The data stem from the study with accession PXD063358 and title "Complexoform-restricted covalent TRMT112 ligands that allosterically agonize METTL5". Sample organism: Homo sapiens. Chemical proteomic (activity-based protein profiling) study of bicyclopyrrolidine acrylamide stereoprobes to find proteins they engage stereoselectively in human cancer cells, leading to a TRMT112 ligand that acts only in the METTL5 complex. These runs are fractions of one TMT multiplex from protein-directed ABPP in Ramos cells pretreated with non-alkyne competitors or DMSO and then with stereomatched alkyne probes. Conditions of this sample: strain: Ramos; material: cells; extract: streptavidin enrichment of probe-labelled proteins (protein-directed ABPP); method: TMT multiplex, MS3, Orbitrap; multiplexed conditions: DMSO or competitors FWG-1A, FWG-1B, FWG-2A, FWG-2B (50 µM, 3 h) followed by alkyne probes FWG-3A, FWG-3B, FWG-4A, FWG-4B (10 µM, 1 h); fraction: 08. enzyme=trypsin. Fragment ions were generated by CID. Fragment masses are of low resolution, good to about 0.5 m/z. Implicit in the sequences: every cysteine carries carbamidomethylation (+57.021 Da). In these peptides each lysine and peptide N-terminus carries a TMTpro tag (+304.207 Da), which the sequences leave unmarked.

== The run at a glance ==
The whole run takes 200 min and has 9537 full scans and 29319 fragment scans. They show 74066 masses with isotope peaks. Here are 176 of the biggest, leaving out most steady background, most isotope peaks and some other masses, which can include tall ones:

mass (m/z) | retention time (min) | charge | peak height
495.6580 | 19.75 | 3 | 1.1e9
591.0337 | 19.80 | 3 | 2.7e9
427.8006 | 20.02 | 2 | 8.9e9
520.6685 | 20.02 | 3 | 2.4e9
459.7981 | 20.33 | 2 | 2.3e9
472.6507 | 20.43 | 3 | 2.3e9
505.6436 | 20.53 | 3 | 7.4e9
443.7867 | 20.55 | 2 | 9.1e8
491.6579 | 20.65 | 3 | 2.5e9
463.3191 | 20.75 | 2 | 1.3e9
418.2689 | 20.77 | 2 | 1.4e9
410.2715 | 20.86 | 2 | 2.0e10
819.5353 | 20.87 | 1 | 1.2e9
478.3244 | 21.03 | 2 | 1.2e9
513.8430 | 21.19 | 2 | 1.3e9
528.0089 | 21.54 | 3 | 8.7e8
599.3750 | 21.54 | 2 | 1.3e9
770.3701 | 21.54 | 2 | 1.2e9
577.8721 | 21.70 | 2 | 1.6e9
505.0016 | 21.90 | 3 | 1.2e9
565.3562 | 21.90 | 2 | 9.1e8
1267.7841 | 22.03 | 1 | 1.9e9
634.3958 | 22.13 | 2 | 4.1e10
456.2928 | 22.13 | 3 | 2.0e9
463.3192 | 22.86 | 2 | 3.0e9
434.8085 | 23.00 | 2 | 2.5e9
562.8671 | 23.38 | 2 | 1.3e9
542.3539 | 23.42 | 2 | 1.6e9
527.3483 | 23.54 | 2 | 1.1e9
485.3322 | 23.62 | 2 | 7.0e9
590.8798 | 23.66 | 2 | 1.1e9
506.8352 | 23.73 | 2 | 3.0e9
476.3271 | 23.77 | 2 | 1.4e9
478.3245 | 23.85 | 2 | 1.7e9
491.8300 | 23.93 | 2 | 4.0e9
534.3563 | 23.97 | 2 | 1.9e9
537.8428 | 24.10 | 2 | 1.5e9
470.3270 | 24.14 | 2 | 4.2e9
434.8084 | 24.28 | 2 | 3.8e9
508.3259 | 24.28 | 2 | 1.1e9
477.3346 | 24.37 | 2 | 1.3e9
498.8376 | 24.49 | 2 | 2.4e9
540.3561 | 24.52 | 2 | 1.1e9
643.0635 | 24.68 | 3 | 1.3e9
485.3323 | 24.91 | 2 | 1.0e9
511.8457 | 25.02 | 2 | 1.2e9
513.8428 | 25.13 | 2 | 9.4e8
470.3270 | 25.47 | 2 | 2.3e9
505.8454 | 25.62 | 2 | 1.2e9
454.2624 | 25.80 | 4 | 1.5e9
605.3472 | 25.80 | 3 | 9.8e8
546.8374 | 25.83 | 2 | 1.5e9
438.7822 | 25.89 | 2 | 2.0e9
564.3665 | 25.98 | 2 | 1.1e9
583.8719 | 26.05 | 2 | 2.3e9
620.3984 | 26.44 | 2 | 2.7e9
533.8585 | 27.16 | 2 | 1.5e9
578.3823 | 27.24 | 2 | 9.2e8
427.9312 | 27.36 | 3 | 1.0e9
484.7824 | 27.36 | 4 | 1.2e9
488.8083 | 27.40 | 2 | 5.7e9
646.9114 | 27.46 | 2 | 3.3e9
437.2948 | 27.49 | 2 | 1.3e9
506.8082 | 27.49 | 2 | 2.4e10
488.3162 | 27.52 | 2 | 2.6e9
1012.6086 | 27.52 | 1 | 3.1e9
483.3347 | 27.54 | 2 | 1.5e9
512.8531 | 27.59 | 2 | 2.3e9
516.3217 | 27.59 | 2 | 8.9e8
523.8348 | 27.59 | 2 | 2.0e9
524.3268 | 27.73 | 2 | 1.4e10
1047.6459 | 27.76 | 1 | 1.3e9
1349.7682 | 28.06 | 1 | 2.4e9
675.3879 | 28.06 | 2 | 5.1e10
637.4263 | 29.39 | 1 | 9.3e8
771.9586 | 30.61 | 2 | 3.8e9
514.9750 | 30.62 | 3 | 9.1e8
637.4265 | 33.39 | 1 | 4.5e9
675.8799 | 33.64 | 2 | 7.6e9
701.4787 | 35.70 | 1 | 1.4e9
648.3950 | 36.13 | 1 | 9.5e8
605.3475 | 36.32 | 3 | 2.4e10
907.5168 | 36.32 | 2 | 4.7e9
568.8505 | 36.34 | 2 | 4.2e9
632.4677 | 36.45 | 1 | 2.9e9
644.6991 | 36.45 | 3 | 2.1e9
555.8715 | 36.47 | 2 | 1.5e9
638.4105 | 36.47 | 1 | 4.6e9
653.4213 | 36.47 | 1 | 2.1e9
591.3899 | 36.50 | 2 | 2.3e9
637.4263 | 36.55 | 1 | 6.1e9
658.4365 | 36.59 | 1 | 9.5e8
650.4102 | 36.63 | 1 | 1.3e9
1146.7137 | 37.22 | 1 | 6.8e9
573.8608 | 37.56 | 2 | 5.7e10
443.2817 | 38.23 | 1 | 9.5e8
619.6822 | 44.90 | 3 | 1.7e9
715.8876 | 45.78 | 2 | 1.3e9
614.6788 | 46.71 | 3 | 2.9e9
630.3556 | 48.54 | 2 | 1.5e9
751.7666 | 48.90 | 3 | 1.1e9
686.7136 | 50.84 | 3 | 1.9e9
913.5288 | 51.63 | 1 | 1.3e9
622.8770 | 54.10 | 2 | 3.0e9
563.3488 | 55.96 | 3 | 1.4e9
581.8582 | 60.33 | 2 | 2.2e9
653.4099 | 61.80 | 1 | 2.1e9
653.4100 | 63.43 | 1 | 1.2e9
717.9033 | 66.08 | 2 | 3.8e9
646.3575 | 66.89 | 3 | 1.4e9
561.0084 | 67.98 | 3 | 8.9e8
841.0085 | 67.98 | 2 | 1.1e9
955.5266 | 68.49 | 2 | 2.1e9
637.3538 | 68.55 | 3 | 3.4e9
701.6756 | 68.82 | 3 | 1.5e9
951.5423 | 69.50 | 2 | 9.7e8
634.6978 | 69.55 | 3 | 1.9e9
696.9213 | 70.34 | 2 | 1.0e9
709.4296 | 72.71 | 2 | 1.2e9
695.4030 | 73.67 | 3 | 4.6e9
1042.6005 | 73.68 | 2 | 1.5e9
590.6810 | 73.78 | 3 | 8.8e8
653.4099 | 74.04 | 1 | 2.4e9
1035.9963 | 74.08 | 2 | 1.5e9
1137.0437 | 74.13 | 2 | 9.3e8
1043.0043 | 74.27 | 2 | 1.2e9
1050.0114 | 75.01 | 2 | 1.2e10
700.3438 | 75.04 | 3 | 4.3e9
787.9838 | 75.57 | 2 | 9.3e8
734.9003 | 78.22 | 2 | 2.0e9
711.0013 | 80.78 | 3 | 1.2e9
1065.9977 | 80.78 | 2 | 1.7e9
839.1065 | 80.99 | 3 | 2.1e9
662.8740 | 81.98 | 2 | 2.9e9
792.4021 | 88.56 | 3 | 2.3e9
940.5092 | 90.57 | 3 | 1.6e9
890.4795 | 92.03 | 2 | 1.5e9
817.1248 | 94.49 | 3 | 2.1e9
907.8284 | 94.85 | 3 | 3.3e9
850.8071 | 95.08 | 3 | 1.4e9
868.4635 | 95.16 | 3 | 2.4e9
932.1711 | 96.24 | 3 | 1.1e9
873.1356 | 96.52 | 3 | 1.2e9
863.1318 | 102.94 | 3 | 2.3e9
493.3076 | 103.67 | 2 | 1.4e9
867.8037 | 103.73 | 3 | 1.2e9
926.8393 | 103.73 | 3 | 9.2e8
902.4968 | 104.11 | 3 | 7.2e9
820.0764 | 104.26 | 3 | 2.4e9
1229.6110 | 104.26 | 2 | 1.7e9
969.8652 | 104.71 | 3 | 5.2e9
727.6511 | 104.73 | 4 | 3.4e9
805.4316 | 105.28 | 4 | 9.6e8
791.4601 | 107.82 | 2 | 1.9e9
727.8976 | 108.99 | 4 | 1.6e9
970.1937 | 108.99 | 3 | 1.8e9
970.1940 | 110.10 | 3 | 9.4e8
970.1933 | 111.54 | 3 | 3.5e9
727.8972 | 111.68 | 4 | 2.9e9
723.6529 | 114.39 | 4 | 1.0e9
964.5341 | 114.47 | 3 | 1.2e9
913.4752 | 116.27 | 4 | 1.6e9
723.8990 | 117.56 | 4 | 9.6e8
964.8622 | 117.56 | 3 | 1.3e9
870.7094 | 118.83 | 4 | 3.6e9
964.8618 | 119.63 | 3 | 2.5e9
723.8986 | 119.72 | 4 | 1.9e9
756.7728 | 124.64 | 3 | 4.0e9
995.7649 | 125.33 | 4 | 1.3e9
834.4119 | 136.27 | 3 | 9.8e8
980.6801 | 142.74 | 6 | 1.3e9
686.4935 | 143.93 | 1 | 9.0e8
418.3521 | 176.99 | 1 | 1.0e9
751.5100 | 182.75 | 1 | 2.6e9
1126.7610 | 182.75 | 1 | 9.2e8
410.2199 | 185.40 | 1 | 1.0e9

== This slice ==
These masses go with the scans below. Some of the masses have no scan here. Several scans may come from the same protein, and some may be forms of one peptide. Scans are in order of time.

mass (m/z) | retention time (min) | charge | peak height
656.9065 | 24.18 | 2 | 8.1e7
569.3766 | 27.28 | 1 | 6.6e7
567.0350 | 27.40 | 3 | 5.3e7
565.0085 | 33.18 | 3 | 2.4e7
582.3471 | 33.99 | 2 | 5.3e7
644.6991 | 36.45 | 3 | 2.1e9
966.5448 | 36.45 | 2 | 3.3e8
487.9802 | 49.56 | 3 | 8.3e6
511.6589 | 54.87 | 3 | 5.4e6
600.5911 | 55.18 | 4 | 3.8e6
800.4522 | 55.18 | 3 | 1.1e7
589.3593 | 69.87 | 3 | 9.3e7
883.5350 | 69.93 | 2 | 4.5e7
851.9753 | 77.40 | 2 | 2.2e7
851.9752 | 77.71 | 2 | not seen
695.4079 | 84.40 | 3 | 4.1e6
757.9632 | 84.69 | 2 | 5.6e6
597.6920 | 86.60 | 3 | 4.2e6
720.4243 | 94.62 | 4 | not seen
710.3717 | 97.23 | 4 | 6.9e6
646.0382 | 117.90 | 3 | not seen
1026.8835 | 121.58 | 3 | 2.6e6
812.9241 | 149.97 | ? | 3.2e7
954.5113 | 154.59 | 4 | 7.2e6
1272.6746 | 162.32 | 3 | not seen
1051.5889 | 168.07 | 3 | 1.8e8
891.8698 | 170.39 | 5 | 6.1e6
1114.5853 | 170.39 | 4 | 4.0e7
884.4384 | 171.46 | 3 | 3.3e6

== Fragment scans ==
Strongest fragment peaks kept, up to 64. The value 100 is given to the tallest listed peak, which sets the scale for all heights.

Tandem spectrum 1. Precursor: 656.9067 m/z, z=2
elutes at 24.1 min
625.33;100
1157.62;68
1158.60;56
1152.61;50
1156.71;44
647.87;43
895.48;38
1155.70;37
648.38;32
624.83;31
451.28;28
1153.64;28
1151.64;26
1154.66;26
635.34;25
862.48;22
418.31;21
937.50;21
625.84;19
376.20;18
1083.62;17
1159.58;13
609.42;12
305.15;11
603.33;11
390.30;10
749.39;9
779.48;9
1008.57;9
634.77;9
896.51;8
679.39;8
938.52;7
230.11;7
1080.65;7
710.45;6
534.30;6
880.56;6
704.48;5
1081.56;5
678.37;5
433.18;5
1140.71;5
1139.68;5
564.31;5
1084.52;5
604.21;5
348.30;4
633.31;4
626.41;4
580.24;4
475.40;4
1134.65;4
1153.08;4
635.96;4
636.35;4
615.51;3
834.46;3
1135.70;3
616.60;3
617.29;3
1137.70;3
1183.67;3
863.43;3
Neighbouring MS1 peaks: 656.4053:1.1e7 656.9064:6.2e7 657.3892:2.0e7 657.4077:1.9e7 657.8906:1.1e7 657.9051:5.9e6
Sequence: IGQTGTK (good)
Interpreted peaks:
- y1, 451.28
- y3, 609.42
- y4, 710.45
- y6, 895.48
- b1, 418.31
- b2, 475.40
- b3, 603.33
- b4, 704.48
- b6, 862.48
- y2-H2O, 534.30
- a1, 390.30
- a6, 834.46
- prec-H2O^2+, 647.87
- b3 isotope, 604.21
- b6 isotope, 863.43
- y6 isotope, 896.51

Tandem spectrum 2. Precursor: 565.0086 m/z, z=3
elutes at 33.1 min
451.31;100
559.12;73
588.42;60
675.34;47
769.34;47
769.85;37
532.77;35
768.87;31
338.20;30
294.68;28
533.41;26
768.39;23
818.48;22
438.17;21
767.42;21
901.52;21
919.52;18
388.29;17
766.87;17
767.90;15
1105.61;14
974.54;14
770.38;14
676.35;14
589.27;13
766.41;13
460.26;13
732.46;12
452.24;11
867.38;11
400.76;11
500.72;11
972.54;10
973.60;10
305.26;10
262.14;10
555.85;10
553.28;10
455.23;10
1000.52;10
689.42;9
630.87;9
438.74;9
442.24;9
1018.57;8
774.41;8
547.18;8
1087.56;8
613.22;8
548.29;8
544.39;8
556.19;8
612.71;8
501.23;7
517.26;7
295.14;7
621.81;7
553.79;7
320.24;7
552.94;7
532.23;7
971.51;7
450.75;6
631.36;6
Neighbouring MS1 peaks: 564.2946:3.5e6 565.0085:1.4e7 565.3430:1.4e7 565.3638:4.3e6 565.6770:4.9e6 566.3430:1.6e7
Sequence: VLATETVSHK (firm)
Interpreted peaks:
- y1, 451.31
- y3, 675.34
- y3^2+, 338.20
- y4, 774.41
- y5^2+, 438.17
- b2, 517.26
- b4, 689.42
- b5, 818.48
- b6, 919.52
- b6^2+, 460.26
- b7, 1018.57
- b9^2+, 621.81
- b5-H2O^2+, 400.76
- b6-H2O, 901.52
- y2^2+ or b3^2+, 294.68
- y7^2+ or b8^2+, 553.28
- b3 or y2, 588.42
- y7 or b8, 1105.61
- prec-H2O^3+, 559.12
- y1 isotope, 452.24
- y3 isotope, 676.35

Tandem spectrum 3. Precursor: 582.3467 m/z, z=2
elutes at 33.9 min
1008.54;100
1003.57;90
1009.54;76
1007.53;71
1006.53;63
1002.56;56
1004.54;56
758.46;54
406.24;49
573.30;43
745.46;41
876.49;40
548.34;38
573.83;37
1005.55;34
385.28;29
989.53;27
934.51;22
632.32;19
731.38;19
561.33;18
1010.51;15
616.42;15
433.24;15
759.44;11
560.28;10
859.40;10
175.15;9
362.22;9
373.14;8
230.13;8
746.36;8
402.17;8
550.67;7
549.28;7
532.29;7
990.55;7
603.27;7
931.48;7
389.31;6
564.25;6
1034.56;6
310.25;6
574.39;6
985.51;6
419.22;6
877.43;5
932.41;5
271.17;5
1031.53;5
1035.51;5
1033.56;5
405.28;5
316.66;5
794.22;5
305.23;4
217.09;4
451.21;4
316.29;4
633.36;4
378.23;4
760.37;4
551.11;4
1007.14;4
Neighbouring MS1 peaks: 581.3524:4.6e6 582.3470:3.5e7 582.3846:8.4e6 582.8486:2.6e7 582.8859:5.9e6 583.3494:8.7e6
Sequence: QVVNMIR (good)
Interpreted peaks:
- y1, 175.15
- y3, 419.22
- y5, 632.32
- y5^2+, 316.66
- y6, 731.38
- b1, 433.24
- b2, 532.29
- b4, 745.46
- b5, 876.49
- b6, 989.53
- y2-NH3, 271.17
- y3-NH3, 402.17
- b5-NH3, 859.40
- a1, 405.28
- prec-H2O^2+, 573.30
- y5 isotope, 633.36
- b4 isotope, 746.36
- b5 isotope, 877.43
- b6 isotope, 990.55

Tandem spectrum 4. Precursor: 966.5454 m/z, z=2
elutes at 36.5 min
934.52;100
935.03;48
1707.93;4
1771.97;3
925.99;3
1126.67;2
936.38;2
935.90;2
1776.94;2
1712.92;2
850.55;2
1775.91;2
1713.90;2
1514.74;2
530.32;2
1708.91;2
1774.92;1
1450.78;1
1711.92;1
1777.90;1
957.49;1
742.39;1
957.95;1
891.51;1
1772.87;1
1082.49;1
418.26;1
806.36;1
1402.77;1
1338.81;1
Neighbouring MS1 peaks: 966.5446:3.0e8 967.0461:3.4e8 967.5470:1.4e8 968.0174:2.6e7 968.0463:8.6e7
Sequence: IKFEM[+15.9949]EQNLR (firm)
Interpreted peaks:
- y4, 530.32
- b1, 418.26
- b2, 850.55
- b4, 1126.67
- b6, 1402.77

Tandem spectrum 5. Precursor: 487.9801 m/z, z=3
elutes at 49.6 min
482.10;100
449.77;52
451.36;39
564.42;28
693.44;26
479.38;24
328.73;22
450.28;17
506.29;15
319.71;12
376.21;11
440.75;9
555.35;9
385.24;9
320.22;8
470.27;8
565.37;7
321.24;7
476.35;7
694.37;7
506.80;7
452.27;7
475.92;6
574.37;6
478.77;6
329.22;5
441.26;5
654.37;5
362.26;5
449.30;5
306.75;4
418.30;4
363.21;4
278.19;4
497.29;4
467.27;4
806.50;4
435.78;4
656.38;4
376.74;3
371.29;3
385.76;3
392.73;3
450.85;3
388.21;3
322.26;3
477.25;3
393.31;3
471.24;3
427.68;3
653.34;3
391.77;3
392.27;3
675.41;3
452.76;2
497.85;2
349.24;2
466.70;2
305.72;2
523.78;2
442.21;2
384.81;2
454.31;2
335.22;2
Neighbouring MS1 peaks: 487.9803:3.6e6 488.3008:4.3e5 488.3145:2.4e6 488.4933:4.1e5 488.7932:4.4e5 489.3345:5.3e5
Sequence: IHTLELK (firm)
Interpreted peaks:
- y1, 451.36
- y2, 564.42
- y3, 693.44
- y4, 806.50
- b1, 418.30
- b2, 555.35
- b3, 656.38
- b3^2+, 328.73
- b4^2+, 385.24
- b5^2+, 449.77
- b6^2+, 506.29
- b4-H2O^2+, 376.21
- b5-H2O^2+, 440.75
- prec-H2O^3+, 482.10
- y1 isotope, 452.27
- y2 isotope, 565.37
- y3 isotope, 694.37

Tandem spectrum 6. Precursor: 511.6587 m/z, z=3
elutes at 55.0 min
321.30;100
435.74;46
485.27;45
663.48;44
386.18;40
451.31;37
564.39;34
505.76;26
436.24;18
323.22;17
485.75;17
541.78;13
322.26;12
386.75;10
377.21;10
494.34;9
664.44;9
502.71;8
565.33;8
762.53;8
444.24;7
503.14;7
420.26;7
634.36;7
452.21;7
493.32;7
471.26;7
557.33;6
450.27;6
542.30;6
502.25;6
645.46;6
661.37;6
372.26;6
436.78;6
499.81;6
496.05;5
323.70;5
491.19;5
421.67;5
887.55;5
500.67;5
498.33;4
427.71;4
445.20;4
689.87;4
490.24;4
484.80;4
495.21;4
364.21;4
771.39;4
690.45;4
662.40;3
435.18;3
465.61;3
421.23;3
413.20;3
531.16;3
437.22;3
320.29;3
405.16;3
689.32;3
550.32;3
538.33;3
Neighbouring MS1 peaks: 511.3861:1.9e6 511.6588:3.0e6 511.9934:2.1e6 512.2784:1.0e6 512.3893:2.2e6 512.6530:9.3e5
Sequence: DITHVVLK (firm)
Interpreted peaks:
- y1, 451.31
- y2, 564.39
- y3, 663.48
- y4, 762.53
- y5^2+, 450.27
- y7^2+, 557.33
- b1, 420.26
- b3, 634.36
- b4, 771.39
- b4^2+, 386.18
- b5^2+, 435.74
- b6^2+, 485.27
- b7^2+, 541.78
- y3-H2O, 645.46
- b4-H2O^2+, 377.21
- prec-H2O^3+, 505.76
- y1 isotope, 452.21
- y2 isotope, 565.33
- y3 isotope, 664.44

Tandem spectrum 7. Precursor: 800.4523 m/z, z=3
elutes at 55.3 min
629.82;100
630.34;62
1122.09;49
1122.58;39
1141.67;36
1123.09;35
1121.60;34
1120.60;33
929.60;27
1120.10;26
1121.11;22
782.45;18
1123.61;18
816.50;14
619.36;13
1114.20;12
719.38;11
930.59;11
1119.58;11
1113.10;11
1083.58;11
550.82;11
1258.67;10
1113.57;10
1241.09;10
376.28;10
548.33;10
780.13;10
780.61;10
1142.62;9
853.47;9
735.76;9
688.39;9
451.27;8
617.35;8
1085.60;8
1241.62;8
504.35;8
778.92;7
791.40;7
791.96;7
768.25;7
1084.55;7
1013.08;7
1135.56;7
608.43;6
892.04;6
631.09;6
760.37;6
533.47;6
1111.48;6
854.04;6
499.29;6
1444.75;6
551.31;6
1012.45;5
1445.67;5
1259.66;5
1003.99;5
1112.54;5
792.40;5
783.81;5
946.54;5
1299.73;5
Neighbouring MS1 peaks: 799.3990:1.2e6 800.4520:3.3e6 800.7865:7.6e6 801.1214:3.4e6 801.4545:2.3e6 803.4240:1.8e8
Sequence: AQLAQLPDSAPGPPPRPQVR (firm)
Interpreted peaks:
- y4, 499.29
- y8, 946.54
- y10^2+, 550.82
- y12, 1258.67
- y12^2+, 629.82
- y14^2+, 735.76
- y17^2+, 892.04
- y19^2+, 1012.45
- b1, 376.28
- b2, 504.35
- b3, 617.35
- b4, 688.39
- b5, 816.50
- b6, 929.60
- b8, 1141.67
- b10, 1299.73
- b19^2+, 1113.10
- y10-NH3, 1083.58
- b6 isotope, 930.59
- y10-NH3 isotope, 1084.55
- b8 isotope, 1142.62
- y12 isotope, 1259.66

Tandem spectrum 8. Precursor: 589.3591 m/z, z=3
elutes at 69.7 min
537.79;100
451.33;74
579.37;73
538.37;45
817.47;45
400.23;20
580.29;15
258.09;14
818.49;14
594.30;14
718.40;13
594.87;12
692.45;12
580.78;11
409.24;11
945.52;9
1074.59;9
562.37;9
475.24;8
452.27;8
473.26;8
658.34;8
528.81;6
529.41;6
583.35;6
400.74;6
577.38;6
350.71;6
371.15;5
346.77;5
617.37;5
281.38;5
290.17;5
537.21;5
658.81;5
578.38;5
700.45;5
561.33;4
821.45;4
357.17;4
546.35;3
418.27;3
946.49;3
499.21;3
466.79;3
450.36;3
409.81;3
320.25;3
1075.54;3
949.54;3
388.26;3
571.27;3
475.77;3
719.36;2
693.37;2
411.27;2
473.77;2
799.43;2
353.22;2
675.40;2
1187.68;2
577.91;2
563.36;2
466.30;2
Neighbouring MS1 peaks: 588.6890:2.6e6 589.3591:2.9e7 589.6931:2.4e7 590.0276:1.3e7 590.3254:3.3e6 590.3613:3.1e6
Sequence: LQATVQELQK (firm)
Interpreted peaks:
- y1, 451.33
- y2, 579.37
- y2^2+, 290.17
- y3, 692.45
- y3^2+, 346.77
- y4, 821.45
- y4^2+, 411.27
- y5, 949.54
- y5^2+, 475.24
- b1, 418.27
- b2, 546.35
- b3, 617.37
- b4, 718.40
- b5, 817.47
- b5^2+, 409.24
- b6, 945.52
- b6^2+, 473.26
- b7, 1074.59
- b7^2+, 537.79
- b8, 1187.68
- b8^2+, 594.30
- b9^2+, 658.34
- y2-H2O, 561.33
- y2-NH3, 562.37
- b4-H2O, 700.45
- b5-H2O^2+, 400.23
- b7-H2O^2+, 528.81
- y1 isotope, 452.27
- y2-NH3 isotope, 563.36
- y2 isotope, 580.29
- y3 isotope, 693.37
- b4 isotope, 719.36
- b5 isotope, 818.49
- b6 isotope, 946.49
- b7 isotope, 1075.54

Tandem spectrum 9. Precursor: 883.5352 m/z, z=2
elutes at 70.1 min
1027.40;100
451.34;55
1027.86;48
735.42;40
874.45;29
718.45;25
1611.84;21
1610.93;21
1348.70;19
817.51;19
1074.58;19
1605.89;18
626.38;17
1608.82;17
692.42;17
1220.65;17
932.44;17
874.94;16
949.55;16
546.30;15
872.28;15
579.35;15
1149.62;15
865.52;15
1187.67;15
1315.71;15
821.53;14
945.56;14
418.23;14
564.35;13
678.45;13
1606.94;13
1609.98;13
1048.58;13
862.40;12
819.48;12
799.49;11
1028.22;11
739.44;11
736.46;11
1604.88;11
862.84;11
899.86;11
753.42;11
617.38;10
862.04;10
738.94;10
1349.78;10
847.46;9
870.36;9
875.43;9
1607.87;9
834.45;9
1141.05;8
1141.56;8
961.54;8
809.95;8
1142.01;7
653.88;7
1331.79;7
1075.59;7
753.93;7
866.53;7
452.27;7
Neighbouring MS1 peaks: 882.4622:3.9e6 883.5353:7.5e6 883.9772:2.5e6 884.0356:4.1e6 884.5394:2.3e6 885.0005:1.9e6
Same neutral mass as scan 8, at another charge and at about the same time. Recurring here: that scan's b6, b7, b8, y1, y2, y3, y4 and y5.
Sequence: LQATVQELQK (firm)
Interpreted peaks:
- y1, 451.34
- y2, 579.35
- y3, 692.42
- y4, 821.53
- y5, 949.55
- y6, 1048.58
- y7, 1149.62
- y8, 1220.65
- y9, 1348.70
- b1, 418.23
- b2, 546.30
- b3, 617.38
- b4, 718.45
- b5, 817.51
- b6, 945.56
- b7, 1074.58
- b8, 1187.67
- b9, 1315.71
- y9-NH3, 1331.79
- b5-H2O, 799.49
- prec-H2O^2+, 874.45
- y1 isotope, 452.27
- b7 isotope, 1075.59
- y9 isotope, 1349.78

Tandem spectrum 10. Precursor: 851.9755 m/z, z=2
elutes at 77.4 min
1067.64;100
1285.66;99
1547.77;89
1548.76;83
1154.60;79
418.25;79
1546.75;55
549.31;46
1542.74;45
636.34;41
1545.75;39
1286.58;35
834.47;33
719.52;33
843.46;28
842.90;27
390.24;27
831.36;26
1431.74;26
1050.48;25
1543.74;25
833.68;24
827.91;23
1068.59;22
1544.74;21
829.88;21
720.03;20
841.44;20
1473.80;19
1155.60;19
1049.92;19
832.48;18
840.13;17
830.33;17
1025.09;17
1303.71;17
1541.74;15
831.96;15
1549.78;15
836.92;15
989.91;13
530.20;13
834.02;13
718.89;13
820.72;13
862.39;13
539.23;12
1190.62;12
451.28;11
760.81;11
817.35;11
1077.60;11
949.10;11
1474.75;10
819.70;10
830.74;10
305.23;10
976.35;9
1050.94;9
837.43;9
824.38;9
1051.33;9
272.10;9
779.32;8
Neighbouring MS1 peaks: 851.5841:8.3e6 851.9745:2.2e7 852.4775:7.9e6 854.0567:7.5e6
Sequence: LMSPENTLLQPR (firm)
Interpreted peaks:
- y2, 272.10
- y7, 841.44
- y9, 1067.64
- y10, 1154.60
- y11, 1285.66
- b1, 418.25
- b2, 549.31
- b3, 636.34
- b5, 862.39
- b6, 976.35
- b7, 1077.60
- b8, 1190.62
- b9, 1303.71
- b10, 1431.74
- a1, 390.24
- a5, 834.47
- prec-H2O^2+, 842.90
- y9 isotope, 1068.59
- y10 isotope, 1155.60
- y11 isotope, 1286.58

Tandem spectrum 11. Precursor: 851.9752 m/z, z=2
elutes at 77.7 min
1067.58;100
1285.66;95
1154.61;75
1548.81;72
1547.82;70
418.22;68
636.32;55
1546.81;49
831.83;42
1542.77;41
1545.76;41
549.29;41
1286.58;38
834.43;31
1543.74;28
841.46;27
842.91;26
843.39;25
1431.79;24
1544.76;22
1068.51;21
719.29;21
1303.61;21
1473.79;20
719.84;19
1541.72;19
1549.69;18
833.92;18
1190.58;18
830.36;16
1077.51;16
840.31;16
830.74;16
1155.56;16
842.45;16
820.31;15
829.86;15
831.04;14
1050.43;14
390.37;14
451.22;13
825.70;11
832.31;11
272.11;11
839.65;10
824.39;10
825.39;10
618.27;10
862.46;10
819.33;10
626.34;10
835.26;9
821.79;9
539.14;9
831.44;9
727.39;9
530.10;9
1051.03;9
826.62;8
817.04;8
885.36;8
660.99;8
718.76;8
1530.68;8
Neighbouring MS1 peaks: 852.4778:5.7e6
The same precursor as scan 10 and at about the same time. Shared peaks include scan 10's b8, b9, b10, y2, y7, y9, y10 and y11.
Sequence: LMSPENTLLQPR (firm)
Interpreted peaks:
- y2, 272.11
- y5, 626.34
- y6, 727.39
- y7, 841.46
- y9, 1067.58
- y10, 1154.61
- y11, 1285.66
- b1, 418.22
- b2, 549.29
- b3, 636.32
- b5, 862.46
- b7, 1077.51
- b8, 1190.58
- b9, 1303.61
- b10, 1431.79
- y7-NH3, 824.39
- b3-H2O, 618.27
- a1, 390.37
- a5, 834.43
- prec-H2O^2+, 842.91
- y7 isotope, 842.45
- y9 isotope, 1068.51
- y10 isotope, 1155.56
- y11 isotope, 1286.58

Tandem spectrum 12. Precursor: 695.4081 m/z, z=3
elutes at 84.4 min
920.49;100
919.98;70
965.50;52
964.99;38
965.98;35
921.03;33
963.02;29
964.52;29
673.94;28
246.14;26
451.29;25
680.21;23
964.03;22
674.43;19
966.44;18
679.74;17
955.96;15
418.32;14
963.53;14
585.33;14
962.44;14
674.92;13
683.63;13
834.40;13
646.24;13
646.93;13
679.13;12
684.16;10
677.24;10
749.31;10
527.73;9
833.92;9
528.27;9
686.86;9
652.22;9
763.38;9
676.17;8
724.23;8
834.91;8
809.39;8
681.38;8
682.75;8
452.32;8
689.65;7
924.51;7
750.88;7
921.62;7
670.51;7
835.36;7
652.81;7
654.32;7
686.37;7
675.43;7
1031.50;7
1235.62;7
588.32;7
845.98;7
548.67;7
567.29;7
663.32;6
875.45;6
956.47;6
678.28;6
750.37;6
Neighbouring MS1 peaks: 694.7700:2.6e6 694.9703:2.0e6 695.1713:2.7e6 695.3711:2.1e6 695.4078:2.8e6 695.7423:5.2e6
Sequence: LGIGGAQELSLRPLEAR (good)
Interpreted peaks:
- y2, 246.14
- y5, 585.33
- y9^2+, 527.73
- y14^2+, 749.31
- y16^2+, 834.40
- b1, 418.32
- b3, 588.32
- b15^2+, 920.49
- b16^2+, 955.96
- y5-H2O, 567.29
- y8-NH3, 924.51
- b11-H2O^2+, 663.32
- a5, 674.43
- prec-H2O^3+, 689.65

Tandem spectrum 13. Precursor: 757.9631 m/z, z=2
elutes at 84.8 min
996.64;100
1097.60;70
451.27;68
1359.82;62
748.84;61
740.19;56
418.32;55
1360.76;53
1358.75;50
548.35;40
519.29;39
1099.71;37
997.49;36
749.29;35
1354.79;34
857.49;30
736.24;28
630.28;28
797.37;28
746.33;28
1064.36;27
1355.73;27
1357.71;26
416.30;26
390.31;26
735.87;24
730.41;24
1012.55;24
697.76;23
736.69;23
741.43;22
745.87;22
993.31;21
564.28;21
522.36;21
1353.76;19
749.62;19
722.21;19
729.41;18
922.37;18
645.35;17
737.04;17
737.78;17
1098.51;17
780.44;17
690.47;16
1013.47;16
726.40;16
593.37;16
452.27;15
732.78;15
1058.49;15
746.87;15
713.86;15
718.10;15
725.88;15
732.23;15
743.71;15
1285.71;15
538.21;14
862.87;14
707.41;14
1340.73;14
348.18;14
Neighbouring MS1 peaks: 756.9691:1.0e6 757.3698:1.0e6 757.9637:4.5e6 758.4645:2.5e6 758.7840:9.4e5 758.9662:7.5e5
Sequence: LTPLQLEIQR (firm)
Interpreted peaks:
- y3, 416.30
- y8, 996.64
- y9, 1097.60
- b1, 418.32
- b2, 519.29
- b4, 729.41
- b5, 857.49
- b7, 1099.71
- b9, 1340.73
- a1, 390.31
- prec-H2O^2+, 748.84
- y8 isotope, 997.49
- y9 isotope, 1098.51

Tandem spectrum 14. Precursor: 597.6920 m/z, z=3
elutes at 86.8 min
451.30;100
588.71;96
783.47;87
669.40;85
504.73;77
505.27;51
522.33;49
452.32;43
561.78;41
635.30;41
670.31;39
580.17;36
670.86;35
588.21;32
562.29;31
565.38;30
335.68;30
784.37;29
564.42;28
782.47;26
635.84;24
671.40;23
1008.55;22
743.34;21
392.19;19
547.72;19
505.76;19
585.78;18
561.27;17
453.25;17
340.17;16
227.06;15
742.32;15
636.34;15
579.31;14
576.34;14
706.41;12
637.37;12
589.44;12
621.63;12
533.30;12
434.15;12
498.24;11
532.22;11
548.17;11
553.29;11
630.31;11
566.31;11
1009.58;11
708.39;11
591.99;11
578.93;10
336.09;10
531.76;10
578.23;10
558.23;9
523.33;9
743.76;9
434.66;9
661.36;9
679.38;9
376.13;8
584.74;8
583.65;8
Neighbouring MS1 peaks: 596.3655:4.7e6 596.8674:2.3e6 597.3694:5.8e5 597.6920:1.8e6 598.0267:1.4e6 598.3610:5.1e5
Sequence: EVHLPEIFAK (firm)
Interpreted peaks:
- y1, 451.30
- y2, 522.33
- y3, 669.40
- y4, 782.47
- y6, 1008.55
- y6^2+, 504.73
- y7^2+, 561.27
- y8^2+, 630.31
- y9^2+, 679.38
- b1, 434.15
- b2, 533.30
- b4, 783.47
- b7^2+, 562.29
- b8^2+, 635.30
- b9^2+, 670.86
- b3^2+ or y3^2+, 335.68
- prec-H2O^3+, 591.99
- y2 isotope, 523.33
- b4 isotope, 784.37

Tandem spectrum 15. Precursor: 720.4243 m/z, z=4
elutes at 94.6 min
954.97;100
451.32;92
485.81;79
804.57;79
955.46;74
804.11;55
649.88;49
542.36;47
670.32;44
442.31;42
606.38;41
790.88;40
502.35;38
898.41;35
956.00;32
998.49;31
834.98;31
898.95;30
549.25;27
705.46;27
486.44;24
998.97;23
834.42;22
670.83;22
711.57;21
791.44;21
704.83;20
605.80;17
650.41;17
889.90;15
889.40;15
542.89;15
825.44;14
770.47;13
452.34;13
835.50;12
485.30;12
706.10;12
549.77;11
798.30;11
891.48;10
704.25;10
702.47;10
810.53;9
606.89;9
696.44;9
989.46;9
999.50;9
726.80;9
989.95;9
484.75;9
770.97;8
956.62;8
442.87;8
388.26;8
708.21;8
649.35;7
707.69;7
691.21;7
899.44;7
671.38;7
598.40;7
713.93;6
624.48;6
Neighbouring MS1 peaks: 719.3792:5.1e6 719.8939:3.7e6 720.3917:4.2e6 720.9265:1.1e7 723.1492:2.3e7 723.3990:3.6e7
Sequence: HGVQELEIELQSQLSKK (firm)
Interpreted peaks:
- y1, 451.32
- y3^2+, 485.81
- y4^2+, 542.36
- y6^2+, 649.88
- y7^2+, 713.93
- y8^2+, 770.47
- y10^2+, 891.48
- b1, 442.31
- b3, 598.40
- b6^2+, 484.75
- b7^2+, 549.25
- b8^2+, 605.80
- b9^2+, 670.32
- b11^2+, 790.88
- b12^2+, 834.42
- b13^2+, 898.41
- b14^2+, 954.97
- b15^2+, 998.49
- y1 isotope, 452.34

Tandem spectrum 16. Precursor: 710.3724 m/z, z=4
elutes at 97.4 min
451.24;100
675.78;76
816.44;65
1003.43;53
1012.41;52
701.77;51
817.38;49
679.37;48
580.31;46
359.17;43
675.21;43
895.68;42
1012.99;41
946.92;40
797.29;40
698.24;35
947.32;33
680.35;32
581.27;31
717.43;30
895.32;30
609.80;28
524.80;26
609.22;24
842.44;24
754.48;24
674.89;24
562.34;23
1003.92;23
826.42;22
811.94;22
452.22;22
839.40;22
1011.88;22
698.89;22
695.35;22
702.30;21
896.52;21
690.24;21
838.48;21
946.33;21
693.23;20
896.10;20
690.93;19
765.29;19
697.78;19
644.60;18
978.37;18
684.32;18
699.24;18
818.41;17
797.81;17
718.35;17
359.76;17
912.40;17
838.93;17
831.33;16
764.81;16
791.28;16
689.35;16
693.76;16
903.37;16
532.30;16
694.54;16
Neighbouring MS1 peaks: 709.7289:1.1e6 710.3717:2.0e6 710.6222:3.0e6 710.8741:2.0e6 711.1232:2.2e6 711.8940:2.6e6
Sequence: LNFHPDQEDQFFSLVHEK (firm)
Interpreted peaks:
- y1, 451.24
- y2, 580.31
- y3, 717.43
- y3^2+, 359.17
- y11^2+, 842.44
- y14^3+, 675.21
- b2, 532.30
- b3, 679.37
- b10^2+, 765.29
- b11^2+, 838.48
- y2-H2O, 562.34
- y4 or b4, 816.44
- y14^2+ or b14^2+, 1011.88
- y1 isotope, 452.22
- y3 isotope, 718.35

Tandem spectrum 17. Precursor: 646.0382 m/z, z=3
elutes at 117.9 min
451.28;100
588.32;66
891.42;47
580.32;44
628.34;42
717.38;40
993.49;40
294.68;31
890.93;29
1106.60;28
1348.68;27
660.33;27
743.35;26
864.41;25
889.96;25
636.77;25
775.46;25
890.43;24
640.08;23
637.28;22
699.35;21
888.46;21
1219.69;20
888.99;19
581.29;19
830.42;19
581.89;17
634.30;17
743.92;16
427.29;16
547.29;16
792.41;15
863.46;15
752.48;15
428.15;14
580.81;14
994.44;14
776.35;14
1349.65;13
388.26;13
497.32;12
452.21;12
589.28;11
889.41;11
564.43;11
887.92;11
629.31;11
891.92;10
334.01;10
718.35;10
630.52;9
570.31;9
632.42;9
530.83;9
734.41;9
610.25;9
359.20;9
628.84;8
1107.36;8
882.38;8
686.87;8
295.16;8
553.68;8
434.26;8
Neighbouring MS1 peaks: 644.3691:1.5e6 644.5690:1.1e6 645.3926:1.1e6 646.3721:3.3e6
Sequence: ELIDW[+31.9898]LIEHK (good)
Interpreted peaks:
- y1, 451.28
- y2, 588.32
- y2^2+, 294.68
- y3, 717.38
- y3^2+, 359.20
- y4, 830.42
- b1, 434.26
- b2, 547.29
- b3, 660.33
- b4, 775.46
- b5, 993.49
- b5^2+, 497.32
- b6, 1106.60
- b6^2+, 553.68
- b7, 1219.69
- b7^2+, 610.25
- b8, 1348.68
- y2-H2O, 570.31
- y3-H2O, 699.35
- b9-H2O^2+, 734.41
- a3, 632.42
- prec-H2O^3+, 640.08
- y1 isotope, 452.21
- y2 isotope, 589.28
- y3 isotope, 718.35
- b4 isotope, 776.35
- b5 isotope, 994.44
- b8 isotope, 1349.65

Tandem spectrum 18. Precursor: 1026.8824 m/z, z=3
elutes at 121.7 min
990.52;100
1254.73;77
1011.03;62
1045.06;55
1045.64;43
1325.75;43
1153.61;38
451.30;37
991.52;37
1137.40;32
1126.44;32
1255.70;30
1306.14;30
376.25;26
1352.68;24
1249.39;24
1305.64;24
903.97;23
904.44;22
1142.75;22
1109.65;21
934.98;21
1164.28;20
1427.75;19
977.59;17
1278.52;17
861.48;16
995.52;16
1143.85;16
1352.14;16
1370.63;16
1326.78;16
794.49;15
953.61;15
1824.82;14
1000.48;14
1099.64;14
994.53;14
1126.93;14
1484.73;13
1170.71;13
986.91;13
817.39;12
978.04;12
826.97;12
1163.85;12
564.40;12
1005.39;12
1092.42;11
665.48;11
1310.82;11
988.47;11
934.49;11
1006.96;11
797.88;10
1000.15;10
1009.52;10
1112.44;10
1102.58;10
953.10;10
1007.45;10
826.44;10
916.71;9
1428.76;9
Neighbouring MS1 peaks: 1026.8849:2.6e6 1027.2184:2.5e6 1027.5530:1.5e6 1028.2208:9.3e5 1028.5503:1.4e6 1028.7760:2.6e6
Sequence: APPYQEPPWGGPATAPYSLETLK (firm)
Interpreted peaks:
- y1, 451.30
- y2, 564.40
- y3, 665.48
- y4, 794.49
- y6, 994.53
- y8, 1254.73
- y9, 1325.75
- y12^2+, 797.88
- y13^2+, 826.44
- y17^2+, 1045.06
- y18^2+, 1109.65
- y22^2+, 1352.14
- b1, 376.25
- b5, 861.48
- b6, 990.52
- b9, 1370.63
- b10, 1427.75
- b11, 1484.73
- b15, 1824.82
- y6-NH3, 977.59
- b15-H2O^2+, 903.97
- b22-H2O^2+, 1305.64
- b6 isotope, 991.52
- y8 isotope, 1255.70
- y9 isotope, 1326.78
- b10 isotope, 1428.76

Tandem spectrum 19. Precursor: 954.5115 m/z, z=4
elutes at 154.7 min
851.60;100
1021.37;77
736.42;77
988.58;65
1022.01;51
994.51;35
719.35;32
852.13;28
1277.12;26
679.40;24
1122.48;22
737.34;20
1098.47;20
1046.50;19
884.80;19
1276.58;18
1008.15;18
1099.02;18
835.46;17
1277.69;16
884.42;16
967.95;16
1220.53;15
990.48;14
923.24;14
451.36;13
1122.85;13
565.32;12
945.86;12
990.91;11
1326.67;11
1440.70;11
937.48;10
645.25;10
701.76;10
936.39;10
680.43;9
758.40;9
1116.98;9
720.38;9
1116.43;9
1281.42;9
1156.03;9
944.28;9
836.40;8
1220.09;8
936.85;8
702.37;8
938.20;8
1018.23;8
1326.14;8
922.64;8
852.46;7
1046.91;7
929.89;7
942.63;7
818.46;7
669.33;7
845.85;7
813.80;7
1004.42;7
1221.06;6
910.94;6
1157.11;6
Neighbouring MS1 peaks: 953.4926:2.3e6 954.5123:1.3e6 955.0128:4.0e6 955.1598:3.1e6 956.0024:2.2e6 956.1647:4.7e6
Sequence: NYSPYYNTIDDLKDQIVDLTVGNNK (firm)
Interpreted peaks:
- y1, 451.36
- y2, 565.32
- y3, 679.40
- y4, 736.42
- y5, 835.46
- y6, 936.39
- b3, 669.33
- b13^2+, 1098.47
- b14^2+, 1156.03
- b15^2+, 1220.53
- b16^2+, 1277.12
- b17^2+, 1326.67
- b19^2+, 1440.70
- y4-NH3, 719.35
- y5-NH3, 818.46
- y3 isotope, 680.43
- y4-NH3 isotope, 720.38
- y4 isotope, 737.34
- y5 isotope, 836.40

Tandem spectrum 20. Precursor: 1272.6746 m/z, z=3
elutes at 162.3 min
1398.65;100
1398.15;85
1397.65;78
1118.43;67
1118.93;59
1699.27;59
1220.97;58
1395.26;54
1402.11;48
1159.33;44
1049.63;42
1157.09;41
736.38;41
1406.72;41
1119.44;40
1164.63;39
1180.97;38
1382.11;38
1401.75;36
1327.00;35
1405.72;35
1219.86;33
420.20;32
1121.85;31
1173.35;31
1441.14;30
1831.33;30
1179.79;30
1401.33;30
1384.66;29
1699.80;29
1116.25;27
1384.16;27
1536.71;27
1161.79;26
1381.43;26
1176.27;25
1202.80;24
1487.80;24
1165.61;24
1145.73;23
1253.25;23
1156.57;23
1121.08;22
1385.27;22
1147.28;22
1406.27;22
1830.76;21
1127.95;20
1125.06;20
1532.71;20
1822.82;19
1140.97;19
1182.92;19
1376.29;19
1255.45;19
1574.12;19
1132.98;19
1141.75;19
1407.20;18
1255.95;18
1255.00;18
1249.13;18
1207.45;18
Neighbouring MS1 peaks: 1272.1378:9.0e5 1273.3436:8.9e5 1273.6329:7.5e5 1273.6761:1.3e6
Relative to scan 19, the neutral mass is about 0.99 Da heavier. The peaks in common include that scan's b15^2+, b17^2+, b19^2+ and y4.
Sequence: N[+0.9840]YSPYYNTIDDLKDQIVDLTVGNNK (tentative); alternatively NYSPYYN[+0.9840]TIDDLKDQIVDLTVGNNK (speculative)
These differ only in where the modification sits.
Interpreted peaks (best match):
- y4, 736.38
- y7, 1049.63
- y8, 1164.63
- y15^2+, 1140.97
- y17^2+, 1255.00
- y22^2+, 1574.12
- y24^2+, 1699.27
- y24^3+, 1132.98
- b1, 420.20
- b7, 1207.45
- b10, 1536.71
- b14^2+, 1156.57
- b15^2+, 1220.97
- b17^2+, 1327.00
- b18^2+, 1384.66
- b19^2+, 1441.14
- y11-NH3, 1487.80
- y8 isotope, 1165.61

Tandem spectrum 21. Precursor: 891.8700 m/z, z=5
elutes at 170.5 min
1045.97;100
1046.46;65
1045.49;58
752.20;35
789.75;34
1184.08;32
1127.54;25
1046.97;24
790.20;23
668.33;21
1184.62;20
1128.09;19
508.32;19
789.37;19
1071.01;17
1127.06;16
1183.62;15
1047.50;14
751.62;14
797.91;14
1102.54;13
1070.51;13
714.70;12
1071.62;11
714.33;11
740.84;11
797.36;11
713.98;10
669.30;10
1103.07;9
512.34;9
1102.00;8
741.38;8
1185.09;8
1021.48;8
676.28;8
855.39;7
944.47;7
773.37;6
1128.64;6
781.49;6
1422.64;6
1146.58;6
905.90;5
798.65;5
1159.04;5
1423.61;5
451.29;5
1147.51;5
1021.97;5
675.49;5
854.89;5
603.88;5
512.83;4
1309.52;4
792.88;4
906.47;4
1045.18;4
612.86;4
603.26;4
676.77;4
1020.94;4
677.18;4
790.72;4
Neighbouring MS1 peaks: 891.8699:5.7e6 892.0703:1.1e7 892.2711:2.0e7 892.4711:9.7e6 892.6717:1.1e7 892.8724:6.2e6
Sequence: HLEEPLSLQELDTSSGVLLPFFDPDTNIVYLCGK (good)
Interpreted peaks:
- y1, 451.29
- y2, 508.32
- y3, 668.33
- y4, 781.49
- y5, 944.47
- y15^2+, 1045.97
- y16^2+, 1102.00
- b6^2+, 512.34
- b10^2+, 740.84
- b11^2+, 797.91
- b17^2+, 1071.01
- b18^2+, 1127.54
- b19^2+, 1184.08
- y3 isotope, 669.30

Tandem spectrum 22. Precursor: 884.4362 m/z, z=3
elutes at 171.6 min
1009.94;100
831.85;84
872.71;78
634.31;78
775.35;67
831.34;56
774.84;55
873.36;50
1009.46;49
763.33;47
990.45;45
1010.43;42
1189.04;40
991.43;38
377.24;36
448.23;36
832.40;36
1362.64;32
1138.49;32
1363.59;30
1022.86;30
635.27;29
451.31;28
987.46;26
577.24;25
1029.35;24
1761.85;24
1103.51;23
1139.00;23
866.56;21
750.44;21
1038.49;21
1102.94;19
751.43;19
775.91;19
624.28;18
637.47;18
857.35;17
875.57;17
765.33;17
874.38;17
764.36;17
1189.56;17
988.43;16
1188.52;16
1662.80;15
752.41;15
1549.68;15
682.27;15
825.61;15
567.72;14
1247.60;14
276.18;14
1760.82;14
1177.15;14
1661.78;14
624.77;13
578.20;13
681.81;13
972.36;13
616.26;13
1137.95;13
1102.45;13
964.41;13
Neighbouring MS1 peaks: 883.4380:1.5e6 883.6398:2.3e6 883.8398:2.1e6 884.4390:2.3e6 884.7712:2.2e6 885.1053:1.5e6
Sequence: TFM[+15.9949]ASEFLDWLVQEGEATTR (firm)
Interpreted peaks:
- y2, 276.18
- y3, 377.24
- y4, 448.23
- y5, 577.24
- y6, 634.31
- y7, 763.33
- y9, 990.45
- y10, 1103.51
- b6, 987.46
- b7^2+, 567.72
- b8, 1247.60
- b8^2+, 624.28
- b9, 1362.64
- b9^2+, 681.81
- b10^2+, 775.35
- b11, 1661.78
- b11^2+, 831.85
- b12, 1760.82
- b14^2+, 1009.94
- b15^2+, 1038.49
- b16^2+, 1102.94
- b17^2+, 1138.49
- b18^2+, 1189.04
- y6-H2O, 616.26
- y8-H2O, 873.36
- y9-H2O, 972.36
- y13-H2O^2+, 750.44
- y6 isotope, 635.27
- y7 isotope, 764.36
- b6 isotope, 988.43
- b9 isotope, 1363.59
- b11 isotope, 1662.80

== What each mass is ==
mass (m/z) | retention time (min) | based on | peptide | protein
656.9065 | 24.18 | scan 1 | IGQTGTK | CDC27
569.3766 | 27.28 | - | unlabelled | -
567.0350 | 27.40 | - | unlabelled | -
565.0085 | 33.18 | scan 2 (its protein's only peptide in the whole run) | VLATETVSHK | RLIG1 (rests on one peptide)
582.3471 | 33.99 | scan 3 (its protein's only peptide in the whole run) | QVVNMIR | SHANK1 (or a close relative) (rests on one peptide)
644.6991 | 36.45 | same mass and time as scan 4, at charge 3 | IKFEM[+15.9949]EQNLR | KRT9 (or a close relative), a contaminant
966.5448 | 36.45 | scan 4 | IKFEM[+15.9949]EQNLR | KRT9 (or a close relative), a contaminant
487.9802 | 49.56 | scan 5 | IHTLELK | CCAR2
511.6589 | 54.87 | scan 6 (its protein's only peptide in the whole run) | DITHVVLK | TYK2 (rests on one peptide)
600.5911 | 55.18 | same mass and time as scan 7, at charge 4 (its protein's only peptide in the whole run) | AQLAQLPDSAPGPPPRPQVR | TBC1D10C (rests on one peptide)
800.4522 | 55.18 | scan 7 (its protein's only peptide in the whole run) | AQLAQLPDSAPGPPPRPQVR | TBC1D10C (rests on one peptide)
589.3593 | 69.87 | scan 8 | LQATVQELQK | CORO1A
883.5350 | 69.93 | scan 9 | LQATVQELQK | CORO1A
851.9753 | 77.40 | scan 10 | LMSPENTLLQPR | DEPTOR
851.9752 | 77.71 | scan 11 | LMSPENTLLQPR | DEPTOR
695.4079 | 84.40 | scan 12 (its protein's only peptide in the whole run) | LGIGGAQELSLRPLEAR | PPP1R18 (rests on one peptide)
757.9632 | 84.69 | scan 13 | LTPLQLEIQR | CCAR2
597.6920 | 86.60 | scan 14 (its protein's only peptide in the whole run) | EVHLPEIFAK | KBTBD8 (rests on one peptide)
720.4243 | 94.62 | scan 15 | HGVQELEIELQSQLSKK | KRT9 (or a close relative), a contaminant
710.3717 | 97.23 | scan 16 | LNFHPDQEDQFFSLVHEK | TBRG4
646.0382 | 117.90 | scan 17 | ELIDW[+31.9898]LIEHK | DEPTOR
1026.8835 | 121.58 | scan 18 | APPYQEPPWGGPATAPYSLETLK | SLC4A1AP
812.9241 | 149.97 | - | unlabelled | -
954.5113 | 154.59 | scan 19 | NYSPYYNTIDDLKDQIVDLTVGNNK | KRT9 (or a close relative), a contaminant
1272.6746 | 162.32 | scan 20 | N[+0.9840]YSPYYNTIDDLKDQIVDLTVGNNK (site uncertain) | KRT9 (or a close relative), a contaminant
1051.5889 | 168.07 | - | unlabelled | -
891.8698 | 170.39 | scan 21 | HLEEPLSLQELDTSSGVLLPFFDPDTNIVYLCGK | CORO1A
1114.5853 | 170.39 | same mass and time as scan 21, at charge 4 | HLEEPLSLQELDTSSGVLLPFFDPDTNIVYLCGK | CORO1A
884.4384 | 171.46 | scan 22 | TFM[+15.9949]ASEFLDWLVQEGEATTR | DEPTOR

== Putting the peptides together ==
- Scans 4, 15, 19 and 20: 3 peptides of Keratin, type I cytoskeletal 9 (KRT9, P35527), a common contaminant. These scans cover residues 200-224, 241-250 and 375-391 of its 623 residues.
- Scans 5 and 13: 2 peptides of Cell cycle and apoptosis regulator protein 2 (CCAR2, Q8N163). These scans cover residues 833-839 and 896-905 of its 923 residues.
- Scans 8, 9 and 21: 2 peptides of Coronin-1A (CORO1A, P31146). These scans cover residues 254-287 and 440-449 of its 461 residues.
- Scans 10, 11, 17 and 22: 3 peptides of DEP domain-containing mTOR-interacting protein (DEPTOR, Q8TB45). These scans cover residues 68-77, 143-154 and 164-183 of its 409 residues.